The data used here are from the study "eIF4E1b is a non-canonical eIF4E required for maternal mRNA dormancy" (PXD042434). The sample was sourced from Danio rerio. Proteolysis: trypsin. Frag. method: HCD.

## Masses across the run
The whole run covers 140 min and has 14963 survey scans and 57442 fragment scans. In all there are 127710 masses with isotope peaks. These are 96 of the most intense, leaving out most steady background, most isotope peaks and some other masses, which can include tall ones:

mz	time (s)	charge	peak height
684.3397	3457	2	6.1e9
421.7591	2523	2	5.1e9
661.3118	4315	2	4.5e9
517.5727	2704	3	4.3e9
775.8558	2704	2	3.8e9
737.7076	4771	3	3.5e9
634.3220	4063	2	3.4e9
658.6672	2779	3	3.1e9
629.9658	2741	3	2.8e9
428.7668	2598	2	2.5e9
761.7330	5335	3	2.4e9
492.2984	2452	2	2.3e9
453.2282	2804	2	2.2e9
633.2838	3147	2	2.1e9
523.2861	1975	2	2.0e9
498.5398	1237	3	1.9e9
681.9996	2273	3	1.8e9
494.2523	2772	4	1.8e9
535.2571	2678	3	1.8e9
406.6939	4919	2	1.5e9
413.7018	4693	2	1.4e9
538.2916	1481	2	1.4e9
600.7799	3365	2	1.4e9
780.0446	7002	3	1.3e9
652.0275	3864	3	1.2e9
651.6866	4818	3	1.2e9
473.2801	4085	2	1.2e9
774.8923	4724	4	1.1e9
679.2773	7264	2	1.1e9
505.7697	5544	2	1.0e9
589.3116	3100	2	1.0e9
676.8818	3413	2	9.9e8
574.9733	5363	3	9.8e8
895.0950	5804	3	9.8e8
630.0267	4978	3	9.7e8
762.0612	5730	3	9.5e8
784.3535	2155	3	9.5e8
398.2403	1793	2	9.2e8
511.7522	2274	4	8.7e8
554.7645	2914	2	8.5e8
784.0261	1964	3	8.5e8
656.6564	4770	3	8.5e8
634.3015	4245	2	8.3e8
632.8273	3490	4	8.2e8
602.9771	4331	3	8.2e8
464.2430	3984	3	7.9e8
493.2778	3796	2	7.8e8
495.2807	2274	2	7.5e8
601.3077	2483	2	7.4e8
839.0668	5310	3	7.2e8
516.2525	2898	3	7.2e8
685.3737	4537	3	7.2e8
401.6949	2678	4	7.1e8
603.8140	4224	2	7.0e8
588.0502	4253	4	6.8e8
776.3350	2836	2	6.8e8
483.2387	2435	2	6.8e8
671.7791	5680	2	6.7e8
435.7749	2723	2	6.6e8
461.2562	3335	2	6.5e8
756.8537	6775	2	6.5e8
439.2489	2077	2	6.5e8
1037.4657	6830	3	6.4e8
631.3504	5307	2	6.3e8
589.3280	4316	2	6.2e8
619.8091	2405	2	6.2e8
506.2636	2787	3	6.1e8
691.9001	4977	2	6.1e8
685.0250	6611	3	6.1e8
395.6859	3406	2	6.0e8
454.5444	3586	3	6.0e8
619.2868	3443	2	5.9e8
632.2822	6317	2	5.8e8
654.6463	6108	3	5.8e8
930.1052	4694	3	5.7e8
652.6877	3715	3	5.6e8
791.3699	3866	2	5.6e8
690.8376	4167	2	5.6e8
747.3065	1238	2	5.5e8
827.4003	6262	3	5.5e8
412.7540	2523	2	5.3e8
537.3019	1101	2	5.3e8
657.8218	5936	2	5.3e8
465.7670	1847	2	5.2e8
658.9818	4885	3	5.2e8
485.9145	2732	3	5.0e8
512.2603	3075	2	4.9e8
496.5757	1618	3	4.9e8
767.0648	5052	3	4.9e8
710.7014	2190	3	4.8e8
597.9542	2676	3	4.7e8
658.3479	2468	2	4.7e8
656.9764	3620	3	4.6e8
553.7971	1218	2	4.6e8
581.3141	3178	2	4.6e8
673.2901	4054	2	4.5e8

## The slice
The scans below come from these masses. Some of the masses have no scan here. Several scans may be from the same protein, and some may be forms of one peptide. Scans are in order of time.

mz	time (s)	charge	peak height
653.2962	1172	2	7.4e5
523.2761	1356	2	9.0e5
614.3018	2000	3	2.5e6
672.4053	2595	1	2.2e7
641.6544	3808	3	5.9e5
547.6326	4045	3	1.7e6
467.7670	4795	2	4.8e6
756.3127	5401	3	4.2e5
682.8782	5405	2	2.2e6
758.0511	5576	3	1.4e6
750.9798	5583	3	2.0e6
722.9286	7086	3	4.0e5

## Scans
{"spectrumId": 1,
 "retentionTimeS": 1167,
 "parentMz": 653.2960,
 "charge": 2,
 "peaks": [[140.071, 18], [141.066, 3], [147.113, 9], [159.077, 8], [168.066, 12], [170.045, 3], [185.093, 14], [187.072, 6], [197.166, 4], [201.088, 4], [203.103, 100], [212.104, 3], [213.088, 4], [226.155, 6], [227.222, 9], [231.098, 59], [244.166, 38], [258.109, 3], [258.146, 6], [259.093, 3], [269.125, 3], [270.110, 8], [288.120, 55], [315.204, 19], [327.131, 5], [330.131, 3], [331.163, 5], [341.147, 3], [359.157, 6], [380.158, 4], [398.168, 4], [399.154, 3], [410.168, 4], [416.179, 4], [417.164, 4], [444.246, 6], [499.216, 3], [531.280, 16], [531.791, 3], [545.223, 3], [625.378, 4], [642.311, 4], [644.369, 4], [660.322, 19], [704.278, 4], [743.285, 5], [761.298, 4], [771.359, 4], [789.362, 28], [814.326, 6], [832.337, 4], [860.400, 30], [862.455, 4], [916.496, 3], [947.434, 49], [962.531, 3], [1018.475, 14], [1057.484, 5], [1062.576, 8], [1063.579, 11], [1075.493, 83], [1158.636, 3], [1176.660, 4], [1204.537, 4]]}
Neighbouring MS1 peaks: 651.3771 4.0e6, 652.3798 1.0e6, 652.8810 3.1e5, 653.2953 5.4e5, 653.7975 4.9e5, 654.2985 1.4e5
Putative peptide: TEGASAEESEAPK, 99%
From: Brain acid soluble protein 1 homolog (basp1, Q1RM09)
Peak assignments:
a2: 203.103
y11: 1075.493
b2: 231.098
b3: 288.120
y9: 947.434
y2: 244.166
y8: 860.400
y7: 789.362
y3: 315.204
y6: 660.322
y5: 531.280
y10: 1018.475
y1: 147.113
int. AS: 159.077
b3-H2O: 270.110
y4: 444.246
int. EG: 187.072
b4: 359.157
y2-H2O: 226.155
y11-H2O: 1057.484
a4: 331.163
b2-H2O: 213.088
y7-H2O: 771.359
y6-H2O: 642.311
int. AE: 201.088
int. SAEE: 417.164
y12: 1204.537
int. AEE: 330.131
int. EGA: 258.109
int. EE: 259.093
b6-H2O: 499.216
b4-H2O: 341.147
int. AS-H2O: 141.066

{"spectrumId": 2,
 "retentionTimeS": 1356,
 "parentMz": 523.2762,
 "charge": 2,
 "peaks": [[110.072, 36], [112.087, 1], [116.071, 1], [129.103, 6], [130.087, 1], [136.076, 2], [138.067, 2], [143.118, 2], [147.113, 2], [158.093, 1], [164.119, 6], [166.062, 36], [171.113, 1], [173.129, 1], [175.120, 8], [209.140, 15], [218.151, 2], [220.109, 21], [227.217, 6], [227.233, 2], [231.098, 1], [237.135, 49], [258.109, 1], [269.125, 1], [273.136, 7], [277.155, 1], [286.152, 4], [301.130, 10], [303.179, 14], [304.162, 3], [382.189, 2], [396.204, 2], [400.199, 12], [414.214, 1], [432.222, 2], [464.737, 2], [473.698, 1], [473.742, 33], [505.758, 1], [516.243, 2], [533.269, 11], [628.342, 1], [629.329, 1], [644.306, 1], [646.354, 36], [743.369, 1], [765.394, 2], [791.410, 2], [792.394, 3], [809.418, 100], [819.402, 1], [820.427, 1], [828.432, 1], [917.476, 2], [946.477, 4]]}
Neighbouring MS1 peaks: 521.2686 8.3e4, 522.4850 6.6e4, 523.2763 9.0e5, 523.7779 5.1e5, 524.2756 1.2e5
Putative peptide: VHYLTEQR, 99%
From: inorganic diphosphatase (ppa2, A0A0R4IRJ2)
Peak assignments:
y6: 809.418
b2: 237.135
y5: 646.354
imm. H: 110.072
y7^2: 473.742
a2: 209.140
y2: 303.179
b3: 400.199
y4: 533.269
int. HY: 301.130
y1: 175.120
int. HY-CO: 273.136
y2-NH3: 286.152
y7: 946.477
y6-NH3: 792.394
y6-H2O^2: 396.204
y3: 432.222
b3-H2O: 382.189
y6-H2O: 791.410
y4-NH3: 516.243
y7-H2O^2: 464.737
imm. Y: 136.076
y3-H2O: 414.214
y1-NH3: 158.093
y5-NH3: 629.329
imm. R-NH3: 112.087
int. EQ: 258.109
int. TE: 231.098
y5-H2O: 628.342
b6: 743.369
int. YL: 277.155

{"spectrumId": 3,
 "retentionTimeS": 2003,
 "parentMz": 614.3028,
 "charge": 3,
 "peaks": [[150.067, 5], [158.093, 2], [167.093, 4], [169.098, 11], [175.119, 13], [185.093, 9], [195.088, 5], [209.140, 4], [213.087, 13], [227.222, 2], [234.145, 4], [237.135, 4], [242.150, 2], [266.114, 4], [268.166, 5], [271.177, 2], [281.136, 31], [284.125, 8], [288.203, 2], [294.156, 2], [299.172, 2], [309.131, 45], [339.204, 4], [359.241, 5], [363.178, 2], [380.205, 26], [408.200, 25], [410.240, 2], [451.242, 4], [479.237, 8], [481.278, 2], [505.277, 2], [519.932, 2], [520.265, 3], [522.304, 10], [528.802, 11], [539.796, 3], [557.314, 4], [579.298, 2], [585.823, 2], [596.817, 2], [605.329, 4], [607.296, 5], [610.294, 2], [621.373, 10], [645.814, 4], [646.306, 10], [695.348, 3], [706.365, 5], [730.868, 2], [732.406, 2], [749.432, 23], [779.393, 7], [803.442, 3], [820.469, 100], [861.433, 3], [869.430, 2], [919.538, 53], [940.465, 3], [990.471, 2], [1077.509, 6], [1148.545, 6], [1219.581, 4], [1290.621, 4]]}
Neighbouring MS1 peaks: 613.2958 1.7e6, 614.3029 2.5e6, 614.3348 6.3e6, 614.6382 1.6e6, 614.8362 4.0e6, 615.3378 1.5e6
Putative peptide: DPAPAVAAASESKPDAESK, 99%
From: Brain acid soluble protein 1 homolog (basp1, Q1RM09)
Peak assignments:
b2: 213.087
y6: 646.306
a2: 185.093
b3: 284.125
y16^2: 779.393
y10: 1077.509
y11: 1148.545
y13: 1290.621
y2: 234.145
y13^2: 645.814
y12: 1219.581
b3-H2O: 266.114
y8: 861.433
y16^3 isotope: 520.265
y14^2: 695.348
y15^2: 730.868
y16^3: 519.932
y12^2: 610.294
y9: 990.471
Likely also present: GGGHVAQVYAIR (2+), giving y1 175.119, y2 288.203, b4 309.131, y3 359.241, b5 408.200, b6 479.237, y4 522.304, b7 607.296, y5 621.373, b8 706.365, y6 749.432, y7 820.469, b9 869.430, y8 919.538, b10 940.465

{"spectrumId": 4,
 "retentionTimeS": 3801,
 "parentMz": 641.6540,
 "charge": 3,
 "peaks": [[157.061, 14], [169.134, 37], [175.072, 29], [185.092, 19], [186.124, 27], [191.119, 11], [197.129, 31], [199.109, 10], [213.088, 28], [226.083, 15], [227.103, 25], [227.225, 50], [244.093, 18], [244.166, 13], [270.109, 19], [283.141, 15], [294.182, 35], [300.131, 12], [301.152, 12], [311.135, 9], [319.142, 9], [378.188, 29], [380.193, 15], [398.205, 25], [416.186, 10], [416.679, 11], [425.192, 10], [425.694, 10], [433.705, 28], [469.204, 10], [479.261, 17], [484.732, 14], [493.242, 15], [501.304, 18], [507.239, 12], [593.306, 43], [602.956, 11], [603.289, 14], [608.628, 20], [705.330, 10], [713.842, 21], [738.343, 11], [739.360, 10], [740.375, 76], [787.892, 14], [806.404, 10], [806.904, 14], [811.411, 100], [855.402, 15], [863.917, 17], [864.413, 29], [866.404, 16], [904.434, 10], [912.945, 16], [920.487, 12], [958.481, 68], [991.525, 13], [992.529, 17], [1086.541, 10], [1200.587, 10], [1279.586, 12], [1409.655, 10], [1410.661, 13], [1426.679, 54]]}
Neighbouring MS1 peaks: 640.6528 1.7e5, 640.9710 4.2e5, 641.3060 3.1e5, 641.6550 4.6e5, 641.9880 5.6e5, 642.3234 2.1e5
Putative peptide: VPDGKPENQFAFNGQFK, 99%
From: inorganic diphosphatase (ppa2, A0A0R4IRJ2)
Peak assignments:
y7: 811.411
y6: 740.375
y8: 958.481
y12: 1426.679
y5: 593.306
a2: 169.134
y2: 294.182
b2: 197.129
y15^2 isotope: 864.413
int. PD: 213.088
int. GK: 186.124
int. PDGK: 398.205
int. PE: 227.103
y12^2: 713.842
y16^3: 608.628
int. PD-CO: 185.092
int. PDG: 270.109
int. EN: 244.093
y4: 479.261
y15^2: 863.917
int. EN-H2O: 226.083
y15-NH3^2: 855.402
y14^2 isotope: 806.904
y12-NH3 isotope: 1410.661
int. DGK: 301.152
int. NGQ: 300.131
y12-NH3^2: 705.330
y10: 1200.587
int. PE-CO: 199.109
y9: 1086.541
int. PENQ: 469.204
y14^2: 806.404
y12-NH3: 1409.655
int. FNG: 319.142

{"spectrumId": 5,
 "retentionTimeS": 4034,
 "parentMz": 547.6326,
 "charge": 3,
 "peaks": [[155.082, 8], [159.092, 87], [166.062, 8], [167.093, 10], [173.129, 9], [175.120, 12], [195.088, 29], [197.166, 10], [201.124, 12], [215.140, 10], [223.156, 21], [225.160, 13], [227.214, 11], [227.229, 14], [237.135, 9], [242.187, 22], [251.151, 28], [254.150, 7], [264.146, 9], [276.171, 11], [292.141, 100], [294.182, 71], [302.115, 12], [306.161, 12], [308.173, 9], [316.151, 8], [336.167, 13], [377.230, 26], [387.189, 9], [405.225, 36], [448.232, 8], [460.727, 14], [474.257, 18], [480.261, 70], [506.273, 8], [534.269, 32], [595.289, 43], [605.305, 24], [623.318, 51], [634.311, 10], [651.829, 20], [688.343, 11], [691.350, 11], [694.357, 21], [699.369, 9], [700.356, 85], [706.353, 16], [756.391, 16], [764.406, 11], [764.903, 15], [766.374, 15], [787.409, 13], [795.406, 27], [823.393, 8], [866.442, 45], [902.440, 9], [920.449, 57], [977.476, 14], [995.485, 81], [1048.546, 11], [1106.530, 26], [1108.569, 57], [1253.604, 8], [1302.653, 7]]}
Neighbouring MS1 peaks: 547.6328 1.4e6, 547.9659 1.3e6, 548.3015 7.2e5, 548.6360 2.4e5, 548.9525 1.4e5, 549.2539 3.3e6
Putative peptide: IKPGHLEATVDWFK, 99%
From: inorganic diphosphatase (ppa2, A0A0R4IRJ2)
Peak assignments:
int. PGH: 292.141
imm. W: 159.092
y12^2: 700.356
y8: 995.485
y2: 294.182
y3: 480.261
y9: 1108.569
y10^2: 623.318
y7: 866.442
y4: 595.289
int. PGHL: 405.225
int. PGHLE: 534.269
int. GH: 195.088
int. HL: 251.151
y6: 795.406
int. PGHLEA: 605.305
b2: 242.187
y5: 694.357
int. HL-CO: 223.156
y11^2: 651.829
y13^2 isotope: 764.903
y8-H2O: 977.476
b2-NH3: 225.160
int. DW: 302.115
int. TV: 201.124
y12-H2O^2: 691.350
y13^2: 764.406
y2-H2O: 276.171
int. GH-CO: 167.093
int. TV-CO: 173.129
int. GHL: 308.173
int. ATVD: 387.189
int. PG: 155.082
int. TVD: 316.151
y11: 1302.653

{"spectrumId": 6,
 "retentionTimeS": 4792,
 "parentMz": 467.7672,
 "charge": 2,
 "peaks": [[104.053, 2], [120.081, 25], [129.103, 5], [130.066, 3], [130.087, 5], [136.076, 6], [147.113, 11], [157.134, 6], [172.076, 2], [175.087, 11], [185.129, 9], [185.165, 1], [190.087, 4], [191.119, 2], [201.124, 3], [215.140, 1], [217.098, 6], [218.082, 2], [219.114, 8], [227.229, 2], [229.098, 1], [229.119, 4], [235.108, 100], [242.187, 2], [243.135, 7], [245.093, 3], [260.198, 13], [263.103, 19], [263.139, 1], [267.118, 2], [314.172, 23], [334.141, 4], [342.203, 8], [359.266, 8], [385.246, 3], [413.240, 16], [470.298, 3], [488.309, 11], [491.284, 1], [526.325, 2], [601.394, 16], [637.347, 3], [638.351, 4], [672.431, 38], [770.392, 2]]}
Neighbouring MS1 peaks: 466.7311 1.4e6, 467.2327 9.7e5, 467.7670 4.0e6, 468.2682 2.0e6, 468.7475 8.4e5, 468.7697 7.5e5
Putative peptide: DFAIEVIK, 99%
From: inorganic diphosphatase (ppa2, A0A0R4IRJ2)
Peak assignments:
a2: 235.108
y6: 672.431
imm. F: 120.081
int. AIE: 314.172
b2: 263.103
int. AIEV: 413.240
y5: 601.394
y2: 260.198
y4: 488.309
y1: 147.113
int. AI: 185.129
int. IEV: 342.203
y3: 359.266
int. FA: 219.114
int. IE: 243.135
int. AI-CO: 157.134
y1-NH3: 130.087
y1-H2O: 129.103
b3: 334.141
int. EV: 229.119
b2-H2O: 245.093
int. EV-CO: 201.124
y4-H2O: 470.298
int. FA-CO: 191.119
y2-H2O: 242.187
int. IE-CO: 215.140

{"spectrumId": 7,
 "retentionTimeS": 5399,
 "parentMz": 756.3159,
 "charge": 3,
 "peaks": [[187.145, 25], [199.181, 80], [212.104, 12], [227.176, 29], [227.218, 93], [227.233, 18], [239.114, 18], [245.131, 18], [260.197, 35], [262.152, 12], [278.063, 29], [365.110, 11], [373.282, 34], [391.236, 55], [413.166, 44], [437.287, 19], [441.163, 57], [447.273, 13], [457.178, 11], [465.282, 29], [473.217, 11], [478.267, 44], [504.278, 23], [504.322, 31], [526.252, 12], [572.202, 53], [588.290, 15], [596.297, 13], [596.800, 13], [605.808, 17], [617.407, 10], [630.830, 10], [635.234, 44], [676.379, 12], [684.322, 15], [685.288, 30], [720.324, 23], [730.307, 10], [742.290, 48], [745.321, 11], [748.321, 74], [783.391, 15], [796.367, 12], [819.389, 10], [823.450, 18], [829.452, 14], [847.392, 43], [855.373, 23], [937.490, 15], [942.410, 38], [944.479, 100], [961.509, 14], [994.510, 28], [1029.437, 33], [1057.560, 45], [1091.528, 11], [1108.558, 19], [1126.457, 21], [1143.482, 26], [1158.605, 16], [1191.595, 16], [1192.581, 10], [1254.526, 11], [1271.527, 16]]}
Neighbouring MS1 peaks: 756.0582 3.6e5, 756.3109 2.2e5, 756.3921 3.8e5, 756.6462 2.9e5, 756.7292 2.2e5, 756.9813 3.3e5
Putative peptide: M[+15.9949]KDDEIVC[+45.9877]QNSSLC[+45.9877]DSPFK, 90%
From: inorganic diphosphatase (ppa2, A0A0R4IRJ2)
Peak assignments:
b6: 748.321
y3: 391.236
y6: 742.290
b5: 635.234
y4: 478.267
b7: 847.392
y8: 942.410
y9: 1029.437
y10: 1143.482
y7: 855.373
a6: 720.324
y10-NH3: 1126.457
y11: 1271.527
b6-CH4SO: 684.322
b7-CH4SO: 783.391
y11-NH3: 1254.526
a7: 819.389
b6-H2O: 730.307

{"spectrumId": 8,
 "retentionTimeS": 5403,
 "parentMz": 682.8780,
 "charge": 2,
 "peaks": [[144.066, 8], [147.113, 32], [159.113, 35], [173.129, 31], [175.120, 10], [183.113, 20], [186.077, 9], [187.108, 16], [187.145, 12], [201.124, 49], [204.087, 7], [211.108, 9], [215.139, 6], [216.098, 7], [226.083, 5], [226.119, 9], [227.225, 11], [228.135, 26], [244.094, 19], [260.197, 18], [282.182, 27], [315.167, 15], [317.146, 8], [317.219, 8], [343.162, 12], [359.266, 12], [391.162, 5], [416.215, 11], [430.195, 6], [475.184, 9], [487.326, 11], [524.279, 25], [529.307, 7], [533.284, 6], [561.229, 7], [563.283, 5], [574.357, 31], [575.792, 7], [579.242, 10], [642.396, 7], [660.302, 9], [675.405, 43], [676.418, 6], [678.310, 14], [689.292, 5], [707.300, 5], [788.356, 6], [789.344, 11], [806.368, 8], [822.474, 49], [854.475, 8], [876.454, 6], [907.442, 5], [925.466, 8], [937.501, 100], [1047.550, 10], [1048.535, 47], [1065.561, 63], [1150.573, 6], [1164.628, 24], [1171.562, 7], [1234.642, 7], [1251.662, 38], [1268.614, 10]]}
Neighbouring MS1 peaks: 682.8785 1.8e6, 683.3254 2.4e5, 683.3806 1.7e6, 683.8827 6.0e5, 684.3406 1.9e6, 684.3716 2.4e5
Putative peptide: ISVQDFTSQVIK, 99%
From: DNA-directed RNA polymerase subunit (polr1h, Q1LWR1)
Peak assignments:
y8: 937.501
y9: 1065.561
y7: 822.474
b2: 201.124
y9-NH3: 1048.535
y6: 675.405
y11: 1251.662
int. SV-CO: 159.113
y1: 147.113
a2: 173.129
y5: 574.357
b3-H2O: 282.182
int. VQ: 228.135
y9-H2O^2: 524.279
y10: 1164.628
b2-H2O: 183.113
int. QD: 244.094
y2: 260.197
int. SV: 187.108
int. SVQ: 315.167
y3: 359.266
int. VQD: 343.162
y4: 487.326
int. TSQV: 416.215
y9-H2O: 1047.550
int. TSQ: 317.146
int. SQ: 216.098
y11-NH3: 1234.642
int. SVQD: 430.195
y9^2: 533.284
int. QDF: 391.162

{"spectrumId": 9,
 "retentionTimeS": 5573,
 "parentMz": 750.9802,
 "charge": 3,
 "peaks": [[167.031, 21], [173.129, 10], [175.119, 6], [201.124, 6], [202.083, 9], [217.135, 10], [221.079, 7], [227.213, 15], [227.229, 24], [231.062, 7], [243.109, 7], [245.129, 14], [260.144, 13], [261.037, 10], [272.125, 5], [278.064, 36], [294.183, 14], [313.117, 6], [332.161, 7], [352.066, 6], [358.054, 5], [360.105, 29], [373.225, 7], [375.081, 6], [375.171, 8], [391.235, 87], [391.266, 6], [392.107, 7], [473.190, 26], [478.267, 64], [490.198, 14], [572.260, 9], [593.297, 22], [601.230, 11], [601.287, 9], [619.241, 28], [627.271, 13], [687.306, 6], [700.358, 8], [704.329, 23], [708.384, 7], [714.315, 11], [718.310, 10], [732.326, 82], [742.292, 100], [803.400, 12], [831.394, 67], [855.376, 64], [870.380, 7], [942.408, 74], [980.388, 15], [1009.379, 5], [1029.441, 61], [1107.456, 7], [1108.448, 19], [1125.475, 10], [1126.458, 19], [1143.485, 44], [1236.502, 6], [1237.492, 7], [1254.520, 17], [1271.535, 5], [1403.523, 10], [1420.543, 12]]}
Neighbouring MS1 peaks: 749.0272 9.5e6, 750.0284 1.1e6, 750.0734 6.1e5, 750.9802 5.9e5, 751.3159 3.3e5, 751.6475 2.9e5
Against scan 7, this peptide measures about 16.01 Da lighter. Shared peaks include scan 7's y3, y4, y6, y7, y8, y9, y10 and y11. Moved by the same mass: that scan's b5 to 619.241, b6 to 732.326, b7 to 831.394.
Putative peptide: MKDDEIVC[+45.9877]QNSSLC[+45.9877]DSPFK, 90%
From: inorganic diphosphatase (ppa2, A0A0R4IRJ2)
Peak assignments:
y6: 742.292
y3: 391.235
b6: 732.326
y8: 942.408
b7: 831.394
y4: 478.267
y7: 855.376
y9: 1029.441
y10: 1143.485
int. C[+45.9877]Q: 278.064
int. DDE: 360.105
b5: 619.241
int. DDEI: 473.190
a6: 704.329
y5: 593.297
y10-NH3: 1126.458
b9: 1108.448
y11-NH3: 1254.520
b8: 980.388
b4: 490.198
int. PF: 245.129
y2: 294.183
b2: 260.144
y11-H2O^2: 627.271
y12: 1420.543
a7: 803.400
b6-H2O: 714.315
b5-H2O: 601.230
int. SL-CO: 173.129
int. PF-CO: 217.135
y12-NH3: 1403.523
y10-H2O: 1125.475
int. NS: 202.083
b3: 375.171
int. QN: 243.109
int. C[+45.9877]QN: 392.107
y3-H2O: 373.225
int. DD: 231.062
int. SPF: 332.161
int. SL: 201.124
int. C[+45.9877]DS: 352.066
y11: 1271.535

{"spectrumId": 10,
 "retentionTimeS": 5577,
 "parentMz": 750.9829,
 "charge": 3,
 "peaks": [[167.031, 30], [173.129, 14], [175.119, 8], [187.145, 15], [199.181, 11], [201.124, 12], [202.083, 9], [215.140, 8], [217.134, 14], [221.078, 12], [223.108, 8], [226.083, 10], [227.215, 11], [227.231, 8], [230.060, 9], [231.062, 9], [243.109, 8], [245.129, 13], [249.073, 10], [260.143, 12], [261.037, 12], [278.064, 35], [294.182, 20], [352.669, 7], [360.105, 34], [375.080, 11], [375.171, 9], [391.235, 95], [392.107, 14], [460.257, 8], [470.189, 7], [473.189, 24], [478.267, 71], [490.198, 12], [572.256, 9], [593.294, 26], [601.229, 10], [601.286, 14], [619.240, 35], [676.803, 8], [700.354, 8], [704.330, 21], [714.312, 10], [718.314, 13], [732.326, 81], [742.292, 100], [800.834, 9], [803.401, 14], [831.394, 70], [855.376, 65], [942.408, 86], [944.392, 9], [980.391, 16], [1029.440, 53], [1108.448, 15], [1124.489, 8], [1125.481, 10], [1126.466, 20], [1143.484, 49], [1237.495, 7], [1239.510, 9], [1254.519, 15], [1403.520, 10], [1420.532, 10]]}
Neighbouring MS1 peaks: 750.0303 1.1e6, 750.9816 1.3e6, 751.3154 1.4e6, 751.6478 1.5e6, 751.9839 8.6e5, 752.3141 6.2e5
Same precursor as scan 9 and at about the same time. The peaks in common include that scan's y4, y5, y6, y7, y8, y9, y10 and y12.
Putative peptide: MKDDEIVC[+45.9877]QNSSLC[+45.9877]DSPFK, 90%
From: inorganic diphosphatase (ppa2, A0A0R4IRJ2)
Peak assignments:
y6: 742.292
y3: 391.235
y8: 942.408
b6: 732.326
y4: 478.267
b7: 831.394
y7: 855.376
y9: 1029.440
y10: 1143.484
b5: 619.240
int. C[+45.9877]Q: 278.064
int. DDE: 360.105
y5: 593.294
int. DDEI: 473.189
a6: 704.330
y10-NH3: 1126.466
y2: 294.182
b8: 980.391
b9: 1108.448
y11-NH3: 1254.519
int. PF-CO: 217.134
int. C[+45.9877]QN: 392.107
a7: 803.401
int. SL-CO: 173.129
int. PF: 245.129
int. VC[+45.9877]-CO: 221.078
int. SL: 201.124
b2: 260.143
b4: 490.198
y12: 1420.532
y12-NH3: 1403.520
y10-H2O: 1125.481
b5-H2O: 601.229
int. VC[+45.9877]: 249.073
b6-H2O: 714.312
int. NS: 202.083
int. DD: 231.062
b3: 375.171
int. QN: 243.109
y4-H2O: 460.257

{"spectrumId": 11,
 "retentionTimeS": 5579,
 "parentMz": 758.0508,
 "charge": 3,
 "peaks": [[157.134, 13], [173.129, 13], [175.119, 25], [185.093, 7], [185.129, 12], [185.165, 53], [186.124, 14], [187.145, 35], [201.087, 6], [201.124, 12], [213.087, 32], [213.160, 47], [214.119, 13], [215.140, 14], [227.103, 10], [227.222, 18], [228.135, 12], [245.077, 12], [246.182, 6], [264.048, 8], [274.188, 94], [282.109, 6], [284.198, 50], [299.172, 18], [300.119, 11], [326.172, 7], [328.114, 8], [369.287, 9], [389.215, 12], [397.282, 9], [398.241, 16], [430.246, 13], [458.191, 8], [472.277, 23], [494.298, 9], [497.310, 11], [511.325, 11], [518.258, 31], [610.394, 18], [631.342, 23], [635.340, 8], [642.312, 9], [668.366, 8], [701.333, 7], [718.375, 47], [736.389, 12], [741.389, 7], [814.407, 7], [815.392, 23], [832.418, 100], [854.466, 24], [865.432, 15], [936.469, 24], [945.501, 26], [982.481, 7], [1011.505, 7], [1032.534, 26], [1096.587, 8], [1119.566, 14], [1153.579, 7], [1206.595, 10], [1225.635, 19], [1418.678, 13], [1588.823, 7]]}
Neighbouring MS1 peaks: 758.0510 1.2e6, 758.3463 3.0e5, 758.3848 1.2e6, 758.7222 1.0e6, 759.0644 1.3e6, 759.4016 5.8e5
Putative peptide: VIAINVEDPDSSSLNSIEDVR, 99%
From: inorganic diphosphatase (ppa2, A0A0R4IRJ2)
Peak assignments:
y7: 832.418
y2: 274.188
a2: 185.165
b3: 284.198
y6: 718.375
b2: 213.160
int. DP: 213.087
y4: 518.258
y8: 945.501
y9: 1032.534
y1: 175.119
b8: 854.466
y5: 631.342
y7-NH3: 815.392
int. AIN: 299.172
b6: 610.394
int. AINV: 398.241
y10: 1119.566
int. NV-CO: 186.124
int. NV: 214.119
y13: 1418.678
int. IA-CO: 157.134
int. SL-CO: 173.129
y3: 389.215
int. IA: 185.129
int. SL: 201.124
int. IN: 228.135
int. ED: 245.077
int. PDS: 300.119
b5: 511.325
y11: 1206.595
b4: 397.282
a4: 369.287
b5-NH3: 494.298
int. NVED: 458.191
int. DPD: 328.114
b11: 1153.579
y7-H2O: 814.407
int. DP-CO: 185.093
int. PDS-H2O: 282.109

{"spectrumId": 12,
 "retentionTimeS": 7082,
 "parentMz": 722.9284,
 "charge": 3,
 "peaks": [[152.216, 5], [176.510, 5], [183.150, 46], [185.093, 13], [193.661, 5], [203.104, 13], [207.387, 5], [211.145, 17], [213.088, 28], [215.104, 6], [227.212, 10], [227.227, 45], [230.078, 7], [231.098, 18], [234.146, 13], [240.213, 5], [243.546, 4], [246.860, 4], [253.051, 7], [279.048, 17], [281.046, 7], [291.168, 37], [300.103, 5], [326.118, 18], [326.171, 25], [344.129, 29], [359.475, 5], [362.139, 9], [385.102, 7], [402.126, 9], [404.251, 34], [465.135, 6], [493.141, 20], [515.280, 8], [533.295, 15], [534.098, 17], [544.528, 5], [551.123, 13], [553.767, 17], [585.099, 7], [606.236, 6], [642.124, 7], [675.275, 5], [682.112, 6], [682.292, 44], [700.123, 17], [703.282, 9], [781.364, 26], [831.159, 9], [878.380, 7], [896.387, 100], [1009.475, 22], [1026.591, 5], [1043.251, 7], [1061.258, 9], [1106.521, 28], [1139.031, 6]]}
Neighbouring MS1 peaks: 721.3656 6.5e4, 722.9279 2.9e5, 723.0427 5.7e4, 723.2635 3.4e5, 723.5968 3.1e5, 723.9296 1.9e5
Putative peptide: ETMC[+45.9877]C[+45.9877]GDNDPIDVC[+45.9877]EIGSK, 90%
From: inorganic diphosphatase (ppa2, A0A0R4IRJ2)
Peak assignments:
y8: 896.387
int. PI-CO: 183.150
y6: 682.292
y3: 291.168
y4: 404.251
b3-H2O: 344.129
b2-H2O: 213.088
y10: 1106.521
y7: 781.364
int. DPI: 326.171
y9: 1009.475
int. DVC[+45.9877]E: 493.141
b2: 231.098
int. C[+45.9877]E: 279.048
y10^2: 553.767
int. PI: 211.145
y5: 533.295
a2: 203.104
y2: 234.146
int. GDND: 402.126
int. PIDVC[+45.9877]E: 703.282
b3: 362.139
b9: 1061.258
y5-H2O: 515.280
b9-H2O: 1043.251
y8-H2O: 878.380
b5-H2O: 642.124
int. MC[+45.9877]: 281.046
int. DN: 230.078
int. MC[+45.9877]-CO: 253.051
int. DV: 215.104

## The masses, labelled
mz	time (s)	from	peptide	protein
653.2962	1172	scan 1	TEGASAEESEAPK	basp1
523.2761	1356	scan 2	VHYLTEQR	ppa2
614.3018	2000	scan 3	DPAPAVAAASESKPDAESK	basp1
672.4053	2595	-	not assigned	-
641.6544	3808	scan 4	VPDGKPENQFAFNGQFK	ppa2
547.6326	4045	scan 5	IKPGHLEATVDWFK	ppa2
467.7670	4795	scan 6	DFAIEVIK	ppa2
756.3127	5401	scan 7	M[+15.9949]KDDEIVC[+45.9877]QNSSLC[+45.9877]DSPFK	ppa2
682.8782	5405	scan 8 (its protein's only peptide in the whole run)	ISVQDFTSQVIK	polr1h (rests on one peptide)
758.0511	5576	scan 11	VIAINVEDPDSSSLNSIEDVR	ppa2
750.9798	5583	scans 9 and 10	MKDDEIVC[+45.9877]QNSSLC[+45.9877]DSPFK	ppa2
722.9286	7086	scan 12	ETMC[+45.9877]C[+45.9877]GDNDPIDVC[+45.9877]EIGSK	ppa2

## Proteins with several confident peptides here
- Scans 1 and 3: 2 peptides of Brain acid soluble protein 1 homolog (basp1, Q1RM09). These scans cover residues 26-38 and 145-163 of its 197 residues.
- Scans 2, 4, 5, 6, 7, 9, 10, 11 and 12: 7 peptides of inorganic diphosphatase (ppa2, A0A0R4IRJ2). These scans cover residues 40-47, 163-181, 209-229, 231-244, 248-264, 267-274 and 289-307 of its 339 residues.